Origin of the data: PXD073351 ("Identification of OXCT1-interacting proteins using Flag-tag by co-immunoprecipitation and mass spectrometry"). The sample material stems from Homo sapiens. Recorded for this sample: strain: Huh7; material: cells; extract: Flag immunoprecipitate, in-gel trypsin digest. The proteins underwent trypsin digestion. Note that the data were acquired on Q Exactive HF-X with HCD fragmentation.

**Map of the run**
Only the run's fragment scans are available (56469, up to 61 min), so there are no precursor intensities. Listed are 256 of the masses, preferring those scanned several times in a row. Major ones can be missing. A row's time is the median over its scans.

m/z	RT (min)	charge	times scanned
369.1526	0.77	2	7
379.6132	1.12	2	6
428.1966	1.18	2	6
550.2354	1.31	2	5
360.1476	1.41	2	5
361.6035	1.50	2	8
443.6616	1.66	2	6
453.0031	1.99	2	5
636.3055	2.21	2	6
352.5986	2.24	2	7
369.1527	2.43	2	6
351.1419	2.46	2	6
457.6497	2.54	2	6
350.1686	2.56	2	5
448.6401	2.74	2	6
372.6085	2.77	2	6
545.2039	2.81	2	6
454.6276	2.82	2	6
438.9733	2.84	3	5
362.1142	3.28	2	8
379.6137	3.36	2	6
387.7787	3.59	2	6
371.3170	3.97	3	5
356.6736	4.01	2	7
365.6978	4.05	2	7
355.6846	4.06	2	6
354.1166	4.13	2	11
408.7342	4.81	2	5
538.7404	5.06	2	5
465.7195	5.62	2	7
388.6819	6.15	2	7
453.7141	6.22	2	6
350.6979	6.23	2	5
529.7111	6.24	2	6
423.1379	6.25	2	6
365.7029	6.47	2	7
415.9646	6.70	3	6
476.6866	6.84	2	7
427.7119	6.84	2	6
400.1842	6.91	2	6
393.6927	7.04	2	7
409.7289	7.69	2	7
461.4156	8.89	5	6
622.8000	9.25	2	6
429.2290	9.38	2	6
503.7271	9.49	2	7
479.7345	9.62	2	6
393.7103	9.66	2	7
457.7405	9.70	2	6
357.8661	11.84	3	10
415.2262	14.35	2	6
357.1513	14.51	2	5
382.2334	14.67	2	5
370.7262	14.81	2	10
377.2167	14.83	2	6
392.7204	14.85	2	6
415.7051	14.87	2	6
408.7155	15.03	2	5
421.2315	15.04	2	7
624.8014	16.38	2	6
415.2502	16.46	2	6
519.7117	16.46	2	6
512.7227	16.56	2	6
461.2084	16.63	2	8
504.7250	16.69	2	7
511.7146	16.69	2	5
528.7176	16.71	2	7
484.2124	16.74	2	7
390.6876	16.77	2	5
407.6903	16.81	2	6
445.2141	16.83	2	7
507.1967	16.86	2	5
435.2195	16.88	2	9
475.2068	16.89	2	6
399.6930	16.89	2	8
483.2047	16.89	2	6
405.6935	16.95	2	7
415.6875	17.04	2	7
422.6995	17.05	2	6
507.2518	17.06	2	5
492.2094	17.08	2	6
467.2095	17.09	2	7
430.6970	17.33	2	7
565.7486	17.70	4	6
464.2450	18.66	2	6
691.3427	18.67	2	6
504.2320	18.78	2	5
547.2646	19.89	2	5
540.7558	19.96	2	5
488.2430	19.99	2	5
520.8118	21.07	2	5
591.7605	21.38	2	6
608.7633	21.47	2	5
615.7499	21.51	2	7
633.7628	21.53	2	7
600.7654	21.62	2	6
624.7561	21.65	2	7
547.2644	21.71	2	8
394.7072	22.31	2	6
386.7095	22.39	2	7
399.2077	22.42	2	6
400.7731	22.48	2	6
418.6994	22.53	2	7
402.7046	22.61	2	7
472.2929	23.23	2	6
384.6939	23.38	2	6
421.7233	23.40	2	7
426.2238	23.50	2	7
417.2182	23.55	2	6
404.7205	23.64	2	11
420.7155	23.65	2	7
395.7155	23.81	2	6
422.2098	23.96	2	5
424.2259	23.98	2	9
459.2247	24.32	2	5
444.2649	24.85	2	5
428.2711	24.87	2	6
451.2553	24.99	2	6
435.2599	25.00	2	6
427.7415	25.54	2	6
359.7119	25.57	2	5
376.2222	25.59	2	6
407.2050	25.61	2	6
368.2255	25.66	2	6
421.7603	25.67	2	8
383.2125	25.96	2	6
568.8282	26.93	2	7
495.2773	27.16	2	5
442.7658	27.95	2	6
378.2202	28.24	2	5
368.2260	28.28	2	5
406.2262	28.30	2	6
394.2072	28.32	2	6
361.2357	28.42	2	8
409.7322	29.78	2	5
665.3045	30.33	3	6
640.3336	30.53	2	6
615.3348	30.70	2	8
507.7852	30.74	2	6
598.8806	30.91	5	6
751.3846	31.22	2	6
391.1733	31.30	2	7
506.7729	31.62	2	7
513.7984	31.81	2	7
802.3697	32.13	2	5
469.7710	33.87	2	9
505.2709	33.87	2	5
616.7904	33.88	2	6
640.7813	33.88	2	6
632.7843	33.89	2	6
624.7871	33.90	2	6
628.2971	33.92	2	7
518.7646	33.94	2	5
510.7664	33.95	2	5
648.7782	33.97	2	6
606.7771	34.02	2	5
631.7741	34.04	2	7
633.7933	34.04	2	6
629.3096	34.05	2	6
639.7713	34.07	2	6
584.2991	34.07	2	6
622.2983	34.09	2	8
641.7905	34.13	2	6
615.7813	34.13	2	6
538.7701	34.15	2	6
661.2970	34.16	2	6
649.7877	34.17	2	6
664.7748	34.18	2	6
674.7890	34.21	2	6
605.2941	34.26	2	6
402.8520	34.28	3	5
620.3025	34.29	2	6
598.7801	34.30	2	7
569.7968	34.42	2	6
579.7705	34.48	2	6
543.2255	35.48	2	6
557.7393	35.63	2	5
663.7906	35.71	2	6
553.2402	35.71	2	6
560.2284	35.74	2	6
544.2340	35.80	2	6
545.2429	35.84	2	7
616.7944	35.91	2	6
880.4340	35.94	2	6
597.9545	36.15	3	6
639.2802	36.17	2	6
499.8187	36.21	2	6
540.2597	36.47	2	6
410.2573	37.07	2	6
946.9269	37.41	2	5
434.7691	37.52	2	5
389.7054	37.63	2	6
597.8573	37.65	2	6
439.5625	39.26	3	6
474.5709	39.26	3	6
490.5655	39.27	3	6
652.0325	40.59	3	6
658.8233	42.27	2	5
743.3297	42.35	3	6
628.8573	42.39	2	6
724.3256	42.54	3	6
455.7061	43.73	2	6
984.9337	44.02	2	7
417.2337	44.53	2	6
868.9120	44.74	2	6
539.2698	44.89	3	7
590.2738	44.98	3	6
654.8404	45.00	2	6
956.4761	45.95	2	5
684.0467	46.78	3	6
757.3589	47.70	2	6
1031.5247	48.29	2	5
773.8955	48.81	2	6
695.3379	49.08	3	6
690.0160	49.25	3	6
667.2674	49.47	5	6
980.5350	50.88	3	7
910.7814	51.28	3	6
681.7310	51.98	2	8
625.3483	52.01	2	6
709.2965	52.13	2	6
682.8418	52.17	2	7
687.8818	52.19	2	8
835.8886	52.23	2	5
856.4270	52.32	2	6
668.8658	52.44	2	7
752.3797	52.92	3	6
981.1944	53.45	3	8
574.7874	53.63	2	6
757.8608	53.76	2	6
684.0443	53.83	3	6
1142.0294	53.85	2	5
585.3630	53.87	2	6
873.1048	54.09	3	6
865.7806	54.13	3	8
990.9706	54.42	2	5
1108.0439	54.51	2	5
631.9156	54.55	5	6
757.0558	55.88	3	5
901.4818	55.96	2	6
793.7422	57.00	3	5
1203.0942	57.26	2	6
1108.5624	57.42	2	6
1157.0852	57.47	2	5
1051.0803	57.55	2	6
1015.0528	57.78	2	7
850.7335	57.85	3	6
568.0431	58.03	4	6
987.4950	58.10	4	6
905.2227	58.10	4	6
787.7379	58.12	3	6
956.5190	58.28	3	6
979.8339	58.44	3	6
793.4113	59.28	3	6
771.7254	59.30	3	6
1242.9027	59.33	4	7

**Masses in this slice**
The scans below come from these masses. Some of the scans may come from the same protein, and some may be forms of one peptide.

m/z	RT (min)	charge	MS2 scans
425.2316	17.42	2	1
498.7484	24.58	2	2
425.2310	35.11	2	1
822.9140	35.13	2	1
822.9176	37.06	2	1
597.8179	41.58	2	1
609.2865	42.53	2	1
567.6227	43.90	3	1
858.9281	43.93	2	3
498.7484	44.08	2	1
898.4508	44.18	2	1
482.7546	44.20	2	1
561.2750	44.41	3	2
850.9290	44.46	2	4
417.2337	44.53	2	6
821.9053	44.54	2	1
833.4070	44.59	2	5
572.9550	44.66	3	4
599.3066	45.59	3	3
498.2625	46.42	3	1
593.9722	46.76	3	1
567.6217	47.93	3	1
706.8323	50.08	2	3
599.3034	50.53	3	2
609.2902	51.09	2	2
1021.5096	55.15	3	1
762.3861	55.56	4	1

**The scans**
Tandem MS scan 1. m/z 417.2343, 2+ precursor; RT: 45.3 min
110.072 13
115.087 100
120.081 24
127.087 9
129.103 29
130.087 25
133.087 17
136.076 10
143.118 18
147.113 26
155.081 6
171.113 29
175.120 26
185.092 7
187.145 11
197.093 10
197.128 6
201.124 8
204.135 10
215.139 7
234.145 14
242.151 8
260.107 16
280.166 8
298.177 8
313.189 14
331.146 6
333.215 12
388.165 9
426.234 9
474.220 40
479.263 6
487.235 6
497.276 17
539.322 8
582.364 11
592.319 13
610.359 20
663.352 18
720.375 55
Assignments:
147.113  y1
234.145  y2
333.215  y3
592.319  y5
663.352  y6
720.375  y7
171.113  b2
242.151  b3
129.103  y1-H2O
130.087  y1-NH3
143.118  a2
260.107  int(GAM)
331.146  int(AMQ)
388.165  int(GAMQ)
Candidate peptides:
* LGAMQVSK | 99%
Source protein: Succinyl-CoA:3-ketoacid coenzyme A transferase 1, mitochondrial (OXCT1, P55809) (or a close relative)

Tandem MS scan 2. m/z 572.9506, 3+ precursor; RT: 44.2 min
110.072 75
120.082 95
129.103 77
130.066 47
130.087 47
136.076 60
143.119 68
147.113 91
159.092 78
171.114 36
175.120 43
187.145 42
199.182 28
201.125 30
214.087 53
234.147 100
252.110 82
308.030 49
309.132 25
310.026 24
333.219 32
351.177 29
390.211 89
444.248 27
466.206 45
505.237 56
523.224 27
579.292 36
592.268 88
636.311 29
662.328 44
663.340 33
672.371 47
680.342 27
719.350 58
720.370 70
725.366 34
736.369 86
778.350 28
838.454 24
Assignments: nothing assigned
Candidate peptides: unassigned

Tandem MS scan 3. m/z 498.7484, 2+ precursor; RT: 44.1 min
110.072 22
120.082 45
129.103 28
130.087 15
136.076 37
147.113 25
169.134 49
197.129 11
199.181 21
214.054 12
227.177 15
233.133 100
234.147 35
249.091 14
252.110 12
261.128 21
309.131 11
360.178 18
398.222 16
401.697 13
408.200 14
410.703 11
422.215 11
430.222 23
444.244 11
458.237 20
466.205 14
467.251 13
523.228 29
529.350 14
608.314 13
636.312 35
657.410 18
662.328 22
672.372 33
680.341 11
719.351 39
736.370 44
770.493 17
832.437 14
Assignments:
147.113  y1
234.147  y2
608.314  y5
736.370  y7
261.128  b2
129.103  y1-H2O
130.087  y1-NH3
444.244  y4-NH3
672.372  y7-CH4SO
360.178  y7-NH3 2+
197.129  b2-CH4SO
233.133  a2
Candidate peptides:
* M[Oxidation]LGAM[Oxidation]QVSK | 99%
Source protein: Succinyl-CoA:3-ketoacid coenzyme A transferase 1, mitochondrial (OXCT1, P55809) (or a close relative)

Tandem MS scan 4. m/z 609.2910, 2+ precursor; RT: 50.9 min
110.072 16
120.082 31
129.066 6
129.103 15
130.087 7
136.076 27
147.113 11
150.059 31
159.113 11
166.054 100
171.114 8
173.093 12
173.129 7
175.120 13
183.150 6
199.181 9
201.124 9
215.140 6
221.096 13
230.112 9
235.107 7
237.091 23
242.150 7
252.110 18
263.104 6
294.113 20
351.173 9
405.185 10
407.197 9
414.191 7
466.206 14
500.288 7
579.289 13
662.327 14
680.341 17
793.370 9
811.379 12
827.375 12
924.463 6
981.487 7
Assignments:
166.054  y1
237.091  y2
294.113  y3
407.197  y4
252.110  b3
466.206  b5
579.289  b6
680.341  b7
811.379  b8
924.463  b9
981.487  b10
173.093  y2-CH4SO
230.112  y3-CH4SO
662.327  b7-H2O
793.370  b8-H2O
129.066  int(GA)
171.114  int(LG)
215.140  int(LT)
242.150  int(LGA)
110.072  H immonium
Candidate peptides:
* GGHVDLTMLGAM[Oxidation] | 99%
Source protein: Succinyl-CoA:3-ketoacid coenzyme A transferase 1, mitochondrial (OXCT1, P55809)

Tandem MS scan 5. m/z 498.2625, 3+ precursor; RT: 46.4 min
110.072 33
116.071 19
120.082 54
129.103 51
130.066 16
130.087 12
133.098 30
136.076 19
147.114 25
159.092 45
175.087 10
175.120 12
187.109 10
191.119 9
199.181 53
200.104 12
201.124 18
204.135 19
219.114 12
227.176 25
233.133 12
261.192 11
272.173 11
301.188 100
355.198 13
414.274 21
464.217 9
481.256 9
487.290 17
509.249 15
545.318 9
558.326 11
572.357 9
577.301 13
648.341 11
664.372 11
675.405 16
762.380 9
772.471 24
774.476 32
Assignments:
147.114  y1
204.135  y2
301.188  y3
414.274  y4
545.318  y5
464.217  b4
577.301  b5
648.341  b6
762.380  b7
129.103  y1-H2O
130.087  y1-NH3
187.109  y2-NH3
136.076  Y immonium
159.092  W immonium
Candidate peptides:
* KYGDLANWMIPGK | 99%
Source protein: Succinyl-CoA:3-ketoacid coenzyme A transferase 1, mitochondrial (OXCT1, P55809) (or a close relative)

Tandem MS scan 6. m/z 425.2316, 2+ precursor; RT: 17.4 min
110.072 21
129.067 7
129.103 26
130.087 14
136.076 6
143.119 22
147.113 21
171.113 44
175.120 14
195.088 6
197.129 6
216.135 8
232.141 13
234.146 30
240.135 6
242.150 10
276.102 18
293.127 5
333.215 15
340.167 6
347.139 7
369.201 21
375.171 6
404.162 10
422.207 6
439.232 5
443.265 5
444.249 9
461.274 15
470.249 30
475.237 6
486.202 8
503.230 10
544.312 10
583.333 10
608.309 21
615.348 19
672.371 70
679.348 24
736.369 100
Compared with scan 1, the neutral mass is about 15.99 Da heavier. Recurring here: scan 1's b2, b3, y1, y2 and y3. Moved by the same mass: that scan's y5 to 608.309, y6 to 679.348, y7 to 736.369.
Assignments:
147.113  y1
234.146  y2
333.215  y3
461.274  y4
608.309  y5
679.348  y6
736.369  y7
171.113  b2
242.150  b3
129.103  y1-H2O
130.087  y1-NH3
216.135  y2-H2O
443.265  y4-H2O
444.249  y4-NH3
544.312  y5-CH4SO
615.348  y6-CH4SO
672.371  y7-CH4SO
143.119  a2
129.067  int(GA)
276.102  int(M[Oxidation]Q)
347.139  int(AM[Oxidation]Q)
375.171  int(M[Oxidation]QV)
404.162  int(GAM[Oxidation]Q)
Candidate peptides:
* LGAM[Oxidation]QVSK | 99%
Source protein: Succinyl-CoA:3-ketoacid coenzyme A transferase 1, mitochondrial (OXCT1, P55809) (or a close relative)

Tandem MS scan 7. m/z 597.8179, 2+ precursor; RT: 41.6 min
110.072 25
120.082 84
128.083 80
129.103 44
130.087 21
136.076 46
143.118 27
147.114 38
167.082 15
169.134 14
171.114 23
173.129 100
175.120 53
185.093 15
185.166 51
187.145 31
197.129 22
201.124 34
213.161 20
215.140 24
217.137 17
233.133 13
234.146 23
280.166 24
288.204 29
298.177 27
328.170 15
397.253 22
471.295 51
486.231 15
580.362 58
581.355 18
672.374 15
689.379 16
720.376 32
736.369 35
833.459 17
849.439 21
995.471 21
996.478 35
Compared with scan 3, the neutral mass is about 198.14 Da heavier. The peaks in common include that scan's y1, y2 and y7.
Assignments:
147.114  y1
234.146  y2
736.369  y7
215.140  b2
129.103  y1-H2O
130.087  y1-NH3
672.374  y7-CH4SO
197.129  b2-H2O
328.170  b3-H2O
187.145  a2
Candidate peptides:
* LTMLGAM[Oxidation]QVSK | 50%
* LTM[Oxidation]LGAMQVSK | 45%
Source protein: Succinyl-CoA:3-ketoacid coenzyme A transferase 1, mitochondrial (OXCT1, P55809) (or a close relative)

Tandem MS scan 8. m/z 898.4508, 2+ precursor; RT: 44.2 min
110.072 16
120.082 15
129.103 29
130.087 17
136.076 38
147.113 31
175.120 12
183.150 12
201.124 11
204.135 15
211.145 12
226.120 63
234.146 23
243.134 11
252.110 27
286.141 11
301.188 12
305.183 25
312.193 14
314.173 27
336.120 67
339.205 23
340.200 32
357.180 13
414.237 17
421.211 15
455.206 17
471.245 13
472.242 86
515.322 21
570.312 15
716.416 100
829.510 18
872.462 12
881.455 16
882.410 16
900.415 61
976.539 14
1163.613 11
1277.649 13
Assignments:
147.113  y1
716.416  y6
829.510  y7
976.539  y8
336.120  b3
129.103  y1-H2O
130.087  y1-NH3
286.141  int(GDL)
340.200  int(PGK[Carbamidomethyl])
357.180  int(GDLA)
570.312  int(PGK[Carbamidomethyl]MV)
136.076  Y immonium
Candidate peptides:
* YGDLANWM[Oxidation]IPGK[Carbamidomethyl]MVK | 30%
* YGDLANWM[Oxidation]IPGKM[Carbamidomethyl]VK | 5%
Source protein: Succinyl-CoA:3-ketoacid coenzyme A transferase 1, mitochondrial (OXCT1, P55809), if the peptide is right

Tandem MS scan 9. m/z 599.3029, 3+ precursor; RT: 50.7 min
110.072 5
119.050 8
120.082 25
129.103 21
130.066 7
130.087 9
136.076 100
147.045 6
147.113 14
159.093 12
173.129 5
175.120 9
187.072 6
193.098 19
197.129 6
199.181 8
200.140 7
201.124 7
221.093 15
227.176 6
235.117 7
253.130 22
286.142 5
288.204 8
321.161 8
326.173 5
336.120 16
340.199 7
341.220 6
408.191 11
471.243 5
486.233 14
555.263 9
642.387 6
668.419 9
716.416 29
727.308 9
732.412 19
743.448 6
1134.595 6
Assignments:
147.113  y1
732.412  y6
221.093  b2
336.120  b3
129.103  y1-H2O
130.087  y1-NH3
193.098  a2
286.142  int(GDL)
136.076  Y immonium
159.093  W immonium
Candidate peptides:
* YGDLANWMIP[Oxidation]GK[Carbamidomethyl]MVK | 15%
* YGDLANWM[Oxidation]IPGK[Carbamidomethyl]MVK | 15%
Source protein: Succinyl-CoA:3-ketoacid coenzyme A transferase 1, mitochondrial (OXCT1, P55809), if the peptide is right

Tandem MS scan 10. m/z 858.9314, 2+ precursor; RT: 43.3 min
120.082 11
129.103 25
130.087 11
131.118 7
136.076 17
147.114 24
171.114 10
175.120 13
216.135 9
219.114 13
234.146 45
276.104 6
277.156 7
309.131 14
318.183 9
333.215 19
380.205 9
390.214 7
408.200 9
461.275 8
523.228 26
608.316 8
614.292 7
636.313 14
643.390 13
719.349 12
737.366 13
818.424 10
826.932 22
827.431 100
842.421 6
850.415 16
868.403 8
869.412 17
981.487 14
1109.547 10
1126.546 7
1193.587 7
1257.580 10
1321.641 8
Assignments:
147.114  y1
234.146  y2
333.215  y3
461.275  y4
608.316  y5
309.131  b3
408.200  b4
523.228  b5
636.313  b6
737.366  b7
868.403  b8
981.487  b9
1109.547  b11
129.103  y1-H2O
130.087  y1-NH3
216.135  y2-H2O
719.349  b7-H2O
380.205  a4
826.932  p-CH4SO 2+
850.415  p-NH3 2+
171.114  int(LG)
276.104  int(M[Oxidation]Q)
Candidate peptides:
* [Carbamidomethyl]-GGHVDLTMLGAM[Oxidation]QVSK | 40%
* GGH[Carbamidomethyl]VDLTMLGAM[Oxidation]QVSK | 30%
Source protein: Succinyl-CoA:3-ketoacid coenzyme A transferase 1, mitochondrial (OXCT1, P55809), if the peptide is right

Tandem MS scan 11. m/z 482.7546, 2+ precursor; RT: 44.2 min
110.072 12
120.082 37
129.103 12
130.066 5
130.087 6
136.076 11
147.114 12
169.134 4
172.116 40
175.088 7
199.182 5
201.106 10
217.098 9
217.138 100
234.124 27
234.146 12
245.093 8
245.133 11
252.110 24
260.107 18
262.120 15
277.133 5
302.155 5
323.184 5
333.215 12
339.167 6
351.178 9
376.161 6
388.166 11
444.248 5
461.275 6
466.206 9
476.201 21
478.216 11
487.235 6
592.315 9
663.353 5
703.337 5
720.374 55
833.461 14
Against scan 1, the neutral mass is about 131.04 Da heavier. Recurring here: scan 1's y1, y2, y3, y5, y6 and y7. Shifted by that mass: that scan's b2 to 302.155 (b3 here).
Assignments:
147.114  y1
234.146  y2
333.215  y3
461.275  y4
592.315  y5
663.353  y6
720.374  y7
833.461  y8
245.133  b2
302.155  b3
129.103  y1-H2O
130.087  y1-NH3
444.248  y4-NH3
217.138  a2
260.107  int(MQ)
388.166  int(GAMQ)
Candidate peptides:
* MLGAMQVSK | 99%
Source protein: Succinyl-CoA:3-ketoacid coenzyme A transferase 1, mitochondrial (OXCT1, P55809) (or a close relative)

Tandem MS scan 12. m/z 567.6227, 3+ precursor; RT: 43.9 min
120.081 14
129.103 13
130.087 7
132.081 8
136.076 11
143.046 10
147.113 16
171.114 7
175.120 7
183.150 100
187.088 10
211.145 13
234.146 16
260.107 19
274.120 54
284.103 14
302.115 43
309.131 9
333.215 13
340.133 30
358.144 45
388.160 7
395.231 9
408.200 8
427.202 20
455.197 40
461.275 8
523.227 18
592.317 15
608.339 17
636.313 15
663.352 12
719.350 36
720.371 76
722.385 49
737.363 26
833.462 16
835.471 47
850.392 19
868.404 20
Relative to scan 11, the neutral mass is about 736.35 Da heavier. Recurring here: that scan's y1, y2, y3, y4, y5, y6, y7 and y8.
Assignments:
147.113  y1
234.146  y2
333.215  y3
461.275  y4
592.317  y5
663.352  y6
720.371  y7
833.462  y8
309.131  b3
408.200  b4
523.227  b5
636.313  b6
737.363  b7
868.404  b8
129.103  y1-H2O
130.087  y1-NH3
719.350  b7-H2O
850.392  b8-H2O
260.107  int(GAM)
Candidate peptides:
* GGH[Carbamidomethyl]VDLTMLGAMQVSK | 50%
* [Carbamidomethyl]-GGHVDLTMLGAMQVSK | 20%
Source protein: Succinyl-CoA:3-ketoacid coenzyme A transferase 1, mitochondrial (OXCT1, P55809), if the peptide is right

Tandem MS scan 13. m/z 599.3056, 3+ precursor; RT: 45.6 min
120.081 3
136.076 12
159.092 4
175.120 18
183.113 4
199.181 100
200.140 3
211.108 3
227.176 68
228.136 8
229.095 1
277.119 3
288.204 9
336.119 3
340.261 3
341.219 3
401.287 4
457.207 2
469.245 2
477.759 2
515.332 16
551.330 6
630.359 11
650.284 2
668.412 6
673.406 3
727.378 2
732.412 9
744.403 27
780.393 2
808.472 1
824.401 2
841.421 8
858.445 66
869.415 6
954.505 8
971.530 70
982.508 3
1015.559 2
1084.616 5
Assignments: nothing assigned
Candidate peptides: unknown

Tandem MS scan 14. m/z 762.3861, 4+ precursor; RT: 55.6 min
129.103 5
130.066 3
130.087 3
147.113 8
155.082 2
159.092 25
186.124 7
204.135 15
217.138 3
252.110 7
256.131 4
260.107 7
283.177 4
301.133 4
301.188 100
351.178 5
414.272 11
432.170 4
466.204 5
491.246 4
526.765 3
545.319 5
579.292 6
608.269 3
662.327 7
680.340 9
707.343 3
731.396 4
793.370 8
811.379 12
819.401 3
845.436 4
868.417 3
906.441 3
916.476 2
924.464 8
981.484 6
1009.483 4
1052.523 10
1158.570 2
Compared with scan 5, the neutral mass is about 1553.75 Da heavier. Recurring here: scan 5's y1, y2, y3, y4 and y5.
Assignments:
147.113  y1
204.135  y2
301.188  y3
414.272  y4
545.319  y5
731.396  y6
845.436  y7
916.476  y8
252.110  b3
351.178  b4
466.204  b5
579.292  b6
680.340  b7
811.379  b8
924.464  b9
981.484  b10
491.246  b10 2+
1052.523  b11
526.765  b11 2+
1009.483  b19 2+
1158.570  b22 2+
129.103  y1-H2O
130.087  y1-NH3
186.124  y2-H2O
283.177  y3-H2O
662.327  b7-H2O
793.370  b8-H2O
155.082  int(PG)
260.107  int(MQ)
432.170  int(NWM)
159.092  W immonium
Candidate peptides:
* GGHVDLTMLGAMQVSK[Carbamidomethyl]YGDLANWMIPGK | 55%
* GGHVDLTMLGAMQVSKYGD[Carbamidomethyl]LANWMIPGK | 5%
Source protein: Succinyl-CoA:3-ketoacid coenzyme A transferase 1, mitochondrial (OXCT1, P55809), if the peptide is right

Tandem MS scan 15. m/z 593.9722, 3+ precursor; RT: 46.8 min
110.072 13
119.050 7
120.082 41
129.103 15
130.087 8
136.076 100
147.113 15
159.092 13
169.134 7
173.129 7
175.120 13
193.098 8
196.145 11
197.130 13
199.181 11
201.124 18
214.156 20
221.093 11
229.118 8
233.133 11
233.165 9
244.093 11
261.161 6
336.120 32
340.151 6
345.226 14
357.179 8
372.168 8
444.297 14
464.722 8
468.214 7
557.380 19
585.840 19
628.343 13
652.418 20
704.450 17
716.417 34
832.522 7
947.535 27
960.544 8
Assignments:
147.113  y1
716.417  y6
960.544  y8
221.093  b2
336.120  b3
129.103  y1-H2O
130.087  y1-NH3
193.098  a2
357.179  int(GDLA)
372.168  int(ANW)
136.076  Y immonium
159.092  W immonium
Candidate peptides:
* YGDLANWMIPGK[Carbamidomethyl]MVK | 30%
* YGDLANWMIPGKM[Carbamidomethyl]VK | 5%
Source protein: Succinyl-CoA:3-ketoacid coenzyme A transferase 1, mitochondrial (OXCT1, P55809), if the peptide is right

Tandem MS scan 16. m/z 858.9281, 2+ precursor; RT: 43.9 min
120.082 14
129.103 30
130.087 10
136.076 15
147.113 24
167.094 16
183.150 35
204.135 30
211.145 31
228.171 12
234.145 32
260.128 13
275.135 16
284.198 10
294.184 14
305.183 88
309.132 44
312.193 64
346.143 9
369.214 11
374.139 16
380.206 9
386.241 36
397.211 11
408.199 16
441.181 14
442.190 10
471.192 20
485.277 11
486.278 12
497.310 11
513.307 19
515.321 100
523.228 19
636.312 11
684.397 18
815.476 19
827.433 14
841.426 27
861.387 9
Assignments:
147.113  y1
234.145  y2
309.132  b3
408.199  b4
523.228  b5
636.312  b6
129.103  y1-H2O
130.087  y1-NH3
380.206  a4
Candidate peptides:
* [Carbamidomethyl]-GGHVDLTM[Oxidation]LGAMQVSK | 20%
* GGH[Carbamidomethyl]VDLTMLGAM[Oxidation]QVSK | 10%
* [Carbamidomethyl]-GGHVDLTMLGAM[Oxidation]QVSK | 5%
Source protein: Succinyl-CoA:3-ketoacid coenzyme A transferase 1, mitochondrial (OXCT1, P55809), if the peptide is right

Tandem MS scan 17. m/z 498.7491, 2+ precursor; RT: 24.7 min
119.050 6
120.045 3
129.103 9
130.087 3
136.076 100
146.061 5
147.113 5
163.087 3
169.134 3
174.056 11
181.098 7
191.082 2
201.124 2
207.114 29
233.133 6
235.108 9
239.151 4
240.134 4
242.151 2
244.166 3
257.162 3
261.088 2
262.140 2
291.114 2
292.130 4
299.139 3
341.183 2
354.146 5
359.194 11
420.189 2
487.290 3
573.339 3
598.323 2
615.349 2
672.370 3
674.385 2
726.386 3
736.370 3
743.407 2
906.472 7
Assignments:
147.113  y1
736.370  y7
129.103  y1-H2O
130.087  y1-NH3
615.349  y6-CH4SO
672.370  y7-CH4SO
233.133  a2
Candidate peptides:
* M[Oxidation]LGAM[Oxidation]QVSK | 90%
Source protein: Succinyl-CoA:3-ketoacid coenzyme A transferase 1, mitochondrial (OXCT1, P55809) (or a close relative)

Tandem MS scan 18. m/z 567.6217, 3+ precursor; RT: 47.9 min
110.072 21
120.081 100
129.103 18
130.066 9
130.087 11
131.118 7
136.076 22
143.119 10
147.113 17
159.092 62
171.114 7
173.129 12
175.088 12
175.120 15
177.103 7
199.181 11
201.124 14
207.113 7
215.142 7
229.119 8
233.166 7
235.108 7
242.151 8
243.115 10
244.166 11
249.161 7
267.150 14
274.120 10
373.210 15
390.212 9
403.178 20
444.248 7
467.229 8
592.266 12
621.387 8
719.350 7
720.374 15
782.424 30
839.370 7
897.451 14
Assignments:
147.113  y1
720.374  y7
129.103  y1-H2O
130.087  y1-NH3
444.248  y4-NH3
719.350  b7-H2O
110.072  H immonium
Candidate peptides:
* GGH[Carbamidomethyl]VDLTMLGAMQVSK | 20%
* [Carbamidomethyl]-GGHVDLTMLGAMQVSK | 15%
Source protein: Succinyl-CoA:3-ketoacid coenzyme A transferase 1, mitochondrial (OXCT1, P55809), if the peptide is right

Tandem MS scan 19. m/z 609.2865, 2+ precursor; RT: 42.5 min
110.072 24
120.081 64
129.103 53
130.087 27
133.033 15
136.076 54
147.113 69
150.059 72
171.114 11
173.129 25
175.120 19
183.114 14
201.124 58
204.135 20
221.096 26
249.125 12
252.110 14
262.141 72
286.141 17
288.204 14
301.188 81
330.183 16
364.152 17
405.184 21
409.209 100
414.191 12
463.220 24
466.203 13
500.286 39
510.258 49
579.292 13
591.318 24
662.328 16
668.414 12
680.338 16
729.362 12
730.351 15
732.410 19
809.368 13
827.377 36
The same precursor as scan 4, but 8 min earlier. A modification may sit on another residue here, which would move the fragments between the two sites. Recurring here: scan 4's b3, b5, b6 and b7.
Assignments:
150.059  y1
221.096  y2
252.110  b3
466.203  b5
579.292  b6
680.338  b7
827.377  b8
414.191  b8 2+
662.328  b7-H2O
809.368  b8-H2O
405.184  b8-H2O 2+
110.072  H immonium
Candidate peptides:
* GGHVDLTM[Oxidation]LGAM | 99%
Source protein: Succinyl-CoA:3-ketoacid coenzyme A transferase 1, mitochondrial (OXCT1, P55809)

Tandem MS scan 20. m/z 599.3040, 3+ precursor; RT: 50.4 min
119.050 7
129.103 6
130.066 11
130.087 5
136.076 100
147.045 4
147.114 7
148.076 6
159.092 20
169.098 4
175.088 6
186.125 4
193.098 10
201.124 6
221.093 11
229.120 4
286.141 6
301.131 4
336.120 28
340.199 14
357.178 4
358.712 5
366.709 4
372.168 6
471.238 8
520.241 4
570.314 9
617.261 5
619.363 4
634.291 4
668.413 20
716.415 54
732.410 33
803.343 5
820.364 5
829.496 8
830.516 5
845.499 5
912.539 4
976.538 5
Assignments:
147.114  y1
619.363  y5
732.410  y6
366.709  y6 2+
845.499  y7
976.538  y8
221.093  b2
336.120  b3
520.241  b5
634.291  b6
820.364  b7
129.103  y1-H2O
130.087  y1-NH3
617.261  b6-NH3
803.343  b7-NH3
193.098  a2
201.124  int(DL-CO)
229.120  int(DL)
286.141  int(GDL)
301.131  int(NW)
357.178  int(GDLA)
372.168  int(ANW)
136.076  Y immonium
159.092  W immonium
Candidate peptides:
* YGDLANWMIP[Oxidation]GK[Carbamidomethyl]MVK | 45%
* YGDLANWM[Oxidation]IPGK[Carbamidomethyl]MVK | 25%
Source protein: Succinyl-CoA:3-ketoacid coenzyme A transferase 1, mitochondrial (OXCT1, P55809), if the peptide is right

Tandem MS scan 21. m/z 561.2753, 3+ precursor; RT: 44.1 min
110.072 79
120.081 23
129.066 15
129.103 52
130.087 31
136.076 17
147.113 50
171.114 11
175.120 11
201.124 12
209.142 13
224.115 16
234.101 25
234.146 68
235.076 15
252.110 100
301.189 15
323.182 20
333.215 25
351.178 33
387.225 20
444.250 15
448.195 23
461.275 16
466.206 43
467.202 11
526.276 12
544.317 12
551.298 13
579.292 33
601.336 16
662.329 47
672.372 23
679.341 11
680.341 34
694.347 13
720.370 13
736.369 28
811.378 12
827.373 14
Assignments: nothing assigned
Candidate peptides: unknown

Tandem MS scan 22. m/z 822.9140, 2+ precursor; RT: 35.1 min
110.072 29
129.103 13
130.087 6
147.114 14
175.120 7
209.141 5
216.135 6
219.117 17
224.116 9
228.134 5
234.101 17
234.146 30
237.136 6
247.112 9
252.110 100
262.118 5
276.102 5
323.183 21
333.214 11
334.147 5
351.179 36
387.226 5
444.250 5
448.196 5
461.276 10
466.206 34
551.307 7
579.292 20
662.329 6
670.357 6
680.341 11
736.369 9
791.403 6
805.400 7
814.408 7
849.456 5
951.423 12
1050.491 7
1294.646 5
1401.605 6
Assignments:
147.114  y1
234.146  y2
333.214  y3
1294.646  y12
252.110  b3
351.179  b4
466.206  b5
579.292  b6
680.341  b7
129.103  y1-H2O
130.087  y1-NH3
216.135  y2-H2O
444.250  y4-H2O
234.101  b3-H2O
448.196  b5-H2O
662.329  b7-H2O
224.116  a3
323.183  a4
209.141  int(HV-CO)
237.136  int(HV)
110.072  H immonium
Candidate peptides:
* GGHVDLTMLGAMQ[Deamidated]VSK | 40%
* GGHVDLTMLGAMQVSK with an M+1 precursor | 5%
Source protein: Succinyl-CoA:3-ketoacid coenzyme A transferase 1, mitochondrial (OXCT1, P55809), if the peptide is right

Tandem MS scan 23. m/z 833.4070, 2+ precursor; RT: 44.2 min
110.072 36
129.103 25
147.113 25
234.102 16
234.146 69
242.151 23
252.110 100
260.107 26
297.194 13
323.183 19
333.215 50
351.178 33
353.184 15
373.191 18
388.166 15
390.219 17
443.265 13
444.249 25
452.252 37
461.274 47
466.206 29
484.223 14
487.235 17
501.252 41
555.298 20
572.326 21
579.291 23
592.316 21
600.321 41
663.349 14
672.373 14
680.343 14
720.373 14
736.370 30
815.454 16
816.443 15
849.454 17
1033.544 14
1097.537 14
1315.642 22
Assignments: nothing assigned
Candidate peptides: no reliable match

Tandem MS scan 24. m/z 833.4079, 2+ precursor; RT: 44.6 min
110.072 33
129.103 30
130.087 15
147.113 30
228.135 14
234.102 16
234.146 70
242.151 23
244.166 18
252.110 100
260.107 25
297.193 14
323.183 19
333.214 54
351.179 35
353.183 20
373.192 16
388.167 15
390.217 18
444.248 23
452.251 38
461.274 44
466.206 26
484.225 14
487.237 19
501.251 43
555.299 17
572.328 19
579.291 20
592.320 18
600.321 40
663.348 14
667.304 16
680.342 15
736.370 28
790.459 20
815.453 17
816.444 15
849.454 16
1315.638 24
Assignments: nothing assigned
Candidate peptides: no confident match

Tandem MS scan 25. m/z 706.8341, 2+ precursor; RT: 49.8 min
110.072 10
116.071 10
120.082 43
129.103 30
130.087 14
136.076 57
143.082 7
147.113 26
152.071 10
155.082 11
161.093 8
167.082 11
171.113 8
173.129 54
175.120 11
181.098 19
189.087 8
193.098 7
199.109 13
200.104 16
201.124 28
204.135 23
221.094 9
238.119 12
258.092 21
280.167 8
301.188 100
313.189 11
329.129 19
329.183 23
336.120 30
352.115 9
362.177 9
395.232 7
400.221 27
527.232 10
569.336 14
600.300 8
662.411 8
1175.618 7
Assignments:
147.113  y1
204.135  y2
301.188  y3
221.094  b2
336.120  b3
129.103  y1-H2O
130.087  y1-NH3
193.098  a2
136.076  Y immonium
Candidate peptides:
* YGDLANW[Dioxidation]M[Oxidation]IPGK | 35%
Source protein: Succinyl-CoA:3-ketoacid coenzyme A transferase 1, mitochondrial (OXCT1, P55809) (or a close relative), if the peptide is right

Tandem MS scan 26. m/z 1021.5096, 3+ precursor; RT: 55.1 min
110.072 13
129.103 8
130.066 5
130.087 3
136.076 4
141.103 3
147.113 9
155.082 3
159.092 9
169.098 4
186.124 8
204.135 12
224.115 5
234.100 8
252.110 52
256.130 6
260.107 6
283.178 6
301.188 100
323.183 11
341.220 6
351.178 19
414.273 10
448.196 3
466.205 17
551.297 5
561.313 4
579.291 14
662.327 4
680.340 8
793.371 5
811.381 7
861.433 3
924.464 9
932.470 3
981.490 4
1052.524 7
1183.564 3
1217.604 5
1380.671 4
Compared with scan 4, this peptide measures about 1844.94 Da heavier. Recurring here: scan 4's b3, b5, b6, b7, b8, b9 and b10.
Assignments:
147.113  y1
204.135  y2
301.188  y3
414.273  y4
561.313  y5
861.433  y7
932.470  y8
1217.604  y11
1380.671  y12
252.110  b3
351.178  b4
466.205  b5
579.291  b6
680.340  b7
811.381  b8
924.464  b9
981.490  b10
1052.524  b11
1183.564  b12
129.103  y1-H2O
130.087  y1-NH3
186.124  y2-H2O
283.178  y3-H2O
234.100  b3-H2O
448.196  b5-H2O
662.327  b7-H2O
793.371  b8-H2O
224.115  a3
323.183  a4
551.297  a6
155.082  int(PG)
260.107  int(MQ)
110.072  H immonium
136.076  Y immonium
159.092  W immonium
Candidate peptides:
* GGHVDLTMLGAMQVSK[Carbamidomethyl]YGDLANWM[Oxidation]IPGK | 60%
* GGHVDLTMLGAMQVSK[Carbamidomethyl]YGDLANW[Oxidation]MIPGK | 10%
Source protein: Succinyl-CoA:3-ketoacid coenzyme A transferase 1, mitochondrial (OXCT1, P55809), if the peptide is right

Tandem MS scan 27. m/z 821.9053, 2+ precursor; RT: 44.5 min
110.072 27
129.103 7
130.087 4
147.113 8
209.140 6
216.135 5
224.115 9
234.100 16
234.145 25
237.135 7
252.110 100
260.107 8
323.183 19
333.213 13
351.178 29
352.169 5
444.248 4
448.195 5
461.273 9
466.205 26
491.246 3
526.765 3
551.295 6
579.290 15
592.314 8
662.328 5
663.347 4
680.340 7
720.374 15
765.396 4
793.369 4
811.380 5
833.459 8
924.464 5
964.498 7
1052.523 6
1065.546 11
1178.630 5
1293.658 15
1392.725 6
Relative to scan 4, this peptide measures about 425.23 Da heavier. Recurring here: that scan's b3, b5, b6, b7, b8 and b9.
Assignments:
147.113  y1
234.145  y2
333.213  y3
444.248  y4
252.110  b3
351.178  b4
466.205  b5
579.290  b6
680.340  b7
811.380  b8
924.464  b9
491.246  b10 2+
1052.523  b11
526.765  b11 2+
129.103  y1-H2O
130.087  y1-NH3
216.135  y2-H2O
234.100  b3-H2O
448.195  b5-H2O
793.369  b8-H2O
224.115  a3
323.183  a4
551.295  a6
209.140  int(HV-CO)
237.135  int(HV)
110.072  H immonium
Candidate peptides:
* GGHVDLTMLGAM[Oxidation]Q[Ammonia-loss]VSK | 85%
Source protein: Succinyl-CoA:3-ketoacid coenzyme A transferase 1, mitochondrial (OXCT1, P55809)

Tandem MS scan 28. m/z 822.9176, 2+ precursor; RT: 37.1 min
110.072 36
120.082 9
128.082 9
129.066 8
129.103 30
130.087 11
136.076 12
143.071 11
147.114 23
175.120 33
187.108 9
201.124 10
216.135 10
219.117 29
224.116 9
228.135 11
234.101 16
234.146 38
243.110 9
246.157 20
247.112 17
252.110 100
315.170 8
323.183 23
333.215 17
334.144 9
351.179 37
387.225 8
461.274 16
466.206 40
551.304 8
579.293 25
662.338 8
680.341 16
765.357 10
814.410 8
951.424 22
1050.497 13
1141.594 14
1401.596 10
Assignments:
147.114  y1
234.146  y2
333.215  y3
461.274  y4
252.110  b3
351.179  b4
466.206  b5
579.293  b6
680.341  b7
129.103  y1-H2O
130.087  y1-NH3
216.135  y2-H2O
234.101  b3-H2O
224.116  a3
323.183  a4
129.066  int(GA)
187.108  int(VS)
228.135  int(QV)
315.170  int(QVS)
110.072  H immonium
Candidate peptides:
* GGHVDLTMLGAMQVSK with an M+1 precursor | 90%
Source protein: Succinyl-CoA:3-ketoacid coenzyme A transferase 1, mitochondrial (OXCT1, P55809)

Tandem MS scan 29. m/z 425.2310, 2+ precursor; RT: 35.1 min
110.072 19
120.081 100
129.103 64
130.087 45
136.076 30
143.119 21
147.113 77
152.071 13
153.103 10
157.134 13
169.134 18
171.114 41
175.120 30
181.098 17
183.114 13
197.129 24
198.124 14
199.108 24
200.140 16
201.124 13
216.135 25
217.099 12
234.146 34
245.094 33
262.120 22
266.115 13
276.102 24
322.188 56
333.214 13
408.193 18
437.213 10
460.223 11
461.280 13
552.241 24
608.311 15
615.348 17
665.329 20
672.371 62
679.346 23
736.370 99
The same precursor as scan 6, but 18 min later. Recurring here: that scan's b2, y1, y2, y3, y4, y5, y6 and y7.
Assignments:
147.113  y1
234.146  y2
333.214  y3
461.280  y4
608.311  y5
679.346  y6
736.370  y7
171.114  b2
129.103  y1-H2O
130.087  y1-NH3
216.135  y2-H2O
615.348  y6-CH4SO
672.371  y7-CH4SO
153.103  b2-H2O
143.119  a2
276.102  int(GAM[Oxidation])
Candidate peptides:
* LGAM[Oxidation]QVSK | 99%
Source protein: Succinyl-CoA:3-ketoacid coenzyme A transferase 1, mitochondrial (OXCT1, P55809) (or a close relative)

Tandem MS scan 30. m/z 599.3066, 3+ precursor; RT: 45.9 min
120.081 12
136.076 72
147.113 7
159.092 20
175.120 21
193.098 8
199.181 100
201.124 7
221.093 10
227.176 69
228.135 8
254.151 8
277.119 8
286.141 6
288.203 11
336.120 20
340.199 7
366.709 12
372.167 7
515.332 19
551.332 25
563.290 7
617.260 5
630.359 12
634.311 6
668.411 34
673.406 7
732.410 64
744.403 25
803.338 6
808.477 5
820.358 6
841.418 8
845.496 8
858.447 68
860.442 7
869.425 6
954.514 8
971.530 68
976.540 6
Assignments:
147.113  y1
732.410  y6
366.709  y6 2+
845.496  y7
976.540  y8
221.093  b2
336.120  b3
820.358  b7
617.260  b6-NH3
803.338  b7-NH3
193.098  a2
286.141  int(GDL)
372.167  int(ANW)
136.076  Y immonium
159.092  W immonium
Candidate peptides:
* YGDLANWMIP[Oxidation]GK[Carbamidomethyl]MVK | 20%
* YGDLANWMIPGK[Carbamidomethyl]M[Oxidation]VK | 20%
Source protein: Succinyl-CoA:3-ketoacid coenzyme A transferase 1, mitochondrial (OXCT1, P55809), if the peptide is right

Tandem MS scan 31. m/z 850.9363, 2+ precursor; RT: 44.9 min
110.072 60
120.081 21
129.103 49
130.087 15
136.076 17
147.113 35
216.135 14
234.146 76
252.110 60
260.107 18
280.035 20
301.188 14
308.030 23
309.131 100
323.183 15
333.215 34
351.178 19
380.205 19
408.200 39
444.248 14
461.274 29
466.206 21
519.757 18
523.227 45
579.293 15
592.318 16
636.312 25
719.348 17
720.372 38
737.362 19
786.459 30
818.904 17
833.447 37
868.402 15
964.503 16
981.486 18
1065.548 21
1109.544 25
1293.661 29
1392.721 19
Against scan 11, this peptide measures about 736.36 Da heavier. The peaks in common include that scan's y1, y2, y3, y4, y5 and y7. Shifted by that mass: scan 11's b2 to 981.486 (b9 here).
Assignments:
147.113  y1
234.146  y2
333.215  y3
461.274  y4
592.318  y5
720.372  y7
964.503  y9
1065.548  y10
1293.661  y12
1392.721  y13
309.131  b3
408.200  b4
523.227  b5
636.312  b6
737.362  b7
868.402  b8
981.486  b9
519.757  b10 2+
1109.544  b11
129.103  y1-H2O
130.087  y1-NH3
216.135  y2-H2O
444.248  y4-NH3
719.348  b7-H2O
380.205  a4
260.107  int(MQ)
110.072  H immonium
Candidate peptides:
* [Carbamidomethyl]-GGHVDLTMLGAMQVSK | 55%
* GGH[Carbamidomethyl]VDLTMLGAMQVSK | 20%
Source protein: Succinyl-CoA:3-ketoacid coenzyme A transferase 1, mitochondrial (OXCT1, P55809), if the peptide is right

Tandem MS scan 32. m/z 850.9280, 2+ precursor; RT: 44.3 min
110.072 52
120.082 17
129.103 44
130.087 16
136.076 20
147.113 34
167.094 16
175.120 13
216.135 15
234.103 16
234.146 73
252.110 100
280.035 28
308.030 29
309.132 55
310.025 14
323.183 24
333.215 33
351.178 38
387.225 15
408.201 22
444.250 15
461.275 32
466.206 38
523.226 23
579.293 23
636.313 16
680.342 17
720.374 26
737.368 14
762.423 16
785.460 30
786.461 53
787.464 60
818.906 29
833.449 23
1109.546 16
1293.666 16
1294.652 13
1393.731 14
Assignments:
147.113  y1
234.146  y2
333.215  y3
461.275  y4
720.374  y7
252.110  b3
351.178  b4
466.206  b5
579.293  b6
680.342  b7
1109.546  b11
129.103  y1-H2O
130.087  y1-NH3
216.135  y2-H2O
444.250  y4-NH3
234.103  b3-H2O
323.183  a4
110.072  H immonium
Candidate peptides:
* GGHVDLTM[Carbamidomethyl]LGAMQVSK | 30%
* GGH[Carbamidomethyl]VDLTMLGAMQVSK | 20%
* [Carbamidomethyl]-GGHVDLTMLGAMQVSK | 15%
Source protein: Succinyl-CoA:3-ketoacid coenzyme A transferase 1, mitochondrial (OXCT1, P55809), if the peptide is right

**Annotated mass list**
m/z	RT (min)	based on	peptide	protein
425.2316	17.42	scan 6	LGAM[Oxidation]QVSK	OXCT1 (or a close relative)
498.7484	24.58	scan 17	M[Oxidation]LGAM[Oxidation]QVSK	OXCT1 (or a close relative)
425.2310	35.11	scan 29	LGAM[Oxidation]QVSK	OXCT1 (or a close relative)
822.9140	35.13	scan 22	GGHVDLTMLGAMQ[Deamidated]VSK (only a guess)	OXCT1, if the peptide is right
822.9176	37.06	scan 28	GGHVDLTMLGAMQVSK with an M+1 precursor	OXCT1
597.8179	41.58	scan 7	LTMLGAM[Oxidation]QVSK (site uncertain)	OXCT1 (or a close relative)
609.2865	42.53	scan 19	GGHVDLTM[Oxidation]LGAM	OXCT1
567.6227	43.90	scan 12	GGH[Carbamidomethyl]VDLTMLGAMQVSK (uncertain)	OXCT1, if the peptide is right
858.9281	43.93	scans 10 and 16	[Carbamidomethyl]-GGHVDLTMLGAM[Oxidation]QVSK (only a guess)	OXCT1, if the peptide is right
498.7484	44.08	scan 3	M[Oxidation]LGAM[Oxidation]QVSK	OXCT1 (or a close relative)
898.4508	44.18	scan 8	YGDLANWM[Oxidation]IPGK[Carbamidomethyl]MVK (only a guess)	OXCT1, if the peptide is right
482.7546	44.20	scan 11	MLGAMQVSK	OXCT1 (or a close relative)
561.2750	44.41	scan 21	unassigned	-
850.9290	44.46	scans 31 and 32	[Carbamidomethyl]-GGHVDLTMLGAMQVSK (uncertain)	OXCT1, if the peptide is right
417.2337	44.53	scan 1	LGAMQVSK	OXCT1 (or a close relative)
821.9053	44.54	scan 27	GGHVDLTMLGAM[Oxidation]Q[Ammonia-loss]VSK	OXCT1
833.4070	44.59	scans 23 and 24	unassigned	-
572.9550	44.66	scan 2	unassigned	-
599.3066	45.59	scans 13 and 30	YGDLANWMIP[Oxidation]GK[Carbamidomethyl]MVK (only a guess)	OXCT1, if the peptide is right
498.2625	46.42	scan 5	KYGDLANWMIPGK	OXCT1 (or a close relative)
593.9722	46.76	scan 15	YGDLANWMIPGK[Carbamidomethyl]MVK (only a guess)	OXCT1, if the peptide is right
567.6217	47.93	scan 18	GGH[Carbamidomethyl]VDLTMLGAMQVSK (only a guess)	OXCT1, if the peptide is right
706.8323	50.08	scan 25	YGDLANW[Dioxidation]M[Oxidation]IPGK (only a guess)	OXCT1 (or a close relative), if the peptide is right
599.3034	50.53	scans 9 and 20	YGDLANWMIP[Oxidation]GK[Carbamidomethyl]MVK (only a guess)	OXCT1, if the peptide is right
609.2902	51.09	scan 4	GGHVDLTMLGAM[Oxidation]	OXCT1
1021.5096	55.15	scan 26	GGHVDLTMLGAMQVSK[Carbamidomethyl]YGDLANWM[Oxidation]IPGK (uncertain)	OXCT1, if the peptide is right
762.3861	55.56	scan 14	GGHVDLTMLGAMQVSK[Carbamidomethyl]YGDLANWMIPGK (uncertain)	OXCT1, if the peptide is right

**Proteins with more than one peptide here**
- Scans 1, 3, 4, 5, 6, 7, 11, 17, 19, 27, 28 and 29: 6 peptides of Succinyl-CoA:3-ketoacid coenzyme A transferase 1, mitochondrial (OXCT1, P55809). These scans cover residues 391-418 of its 520 residues. 4 of the peptides could also come from a close relative. Scans 8, 9, 10, 12, 14, 15, 16, 18, 20, 22, 25, 26, 30, 31 and 32 may belong here too.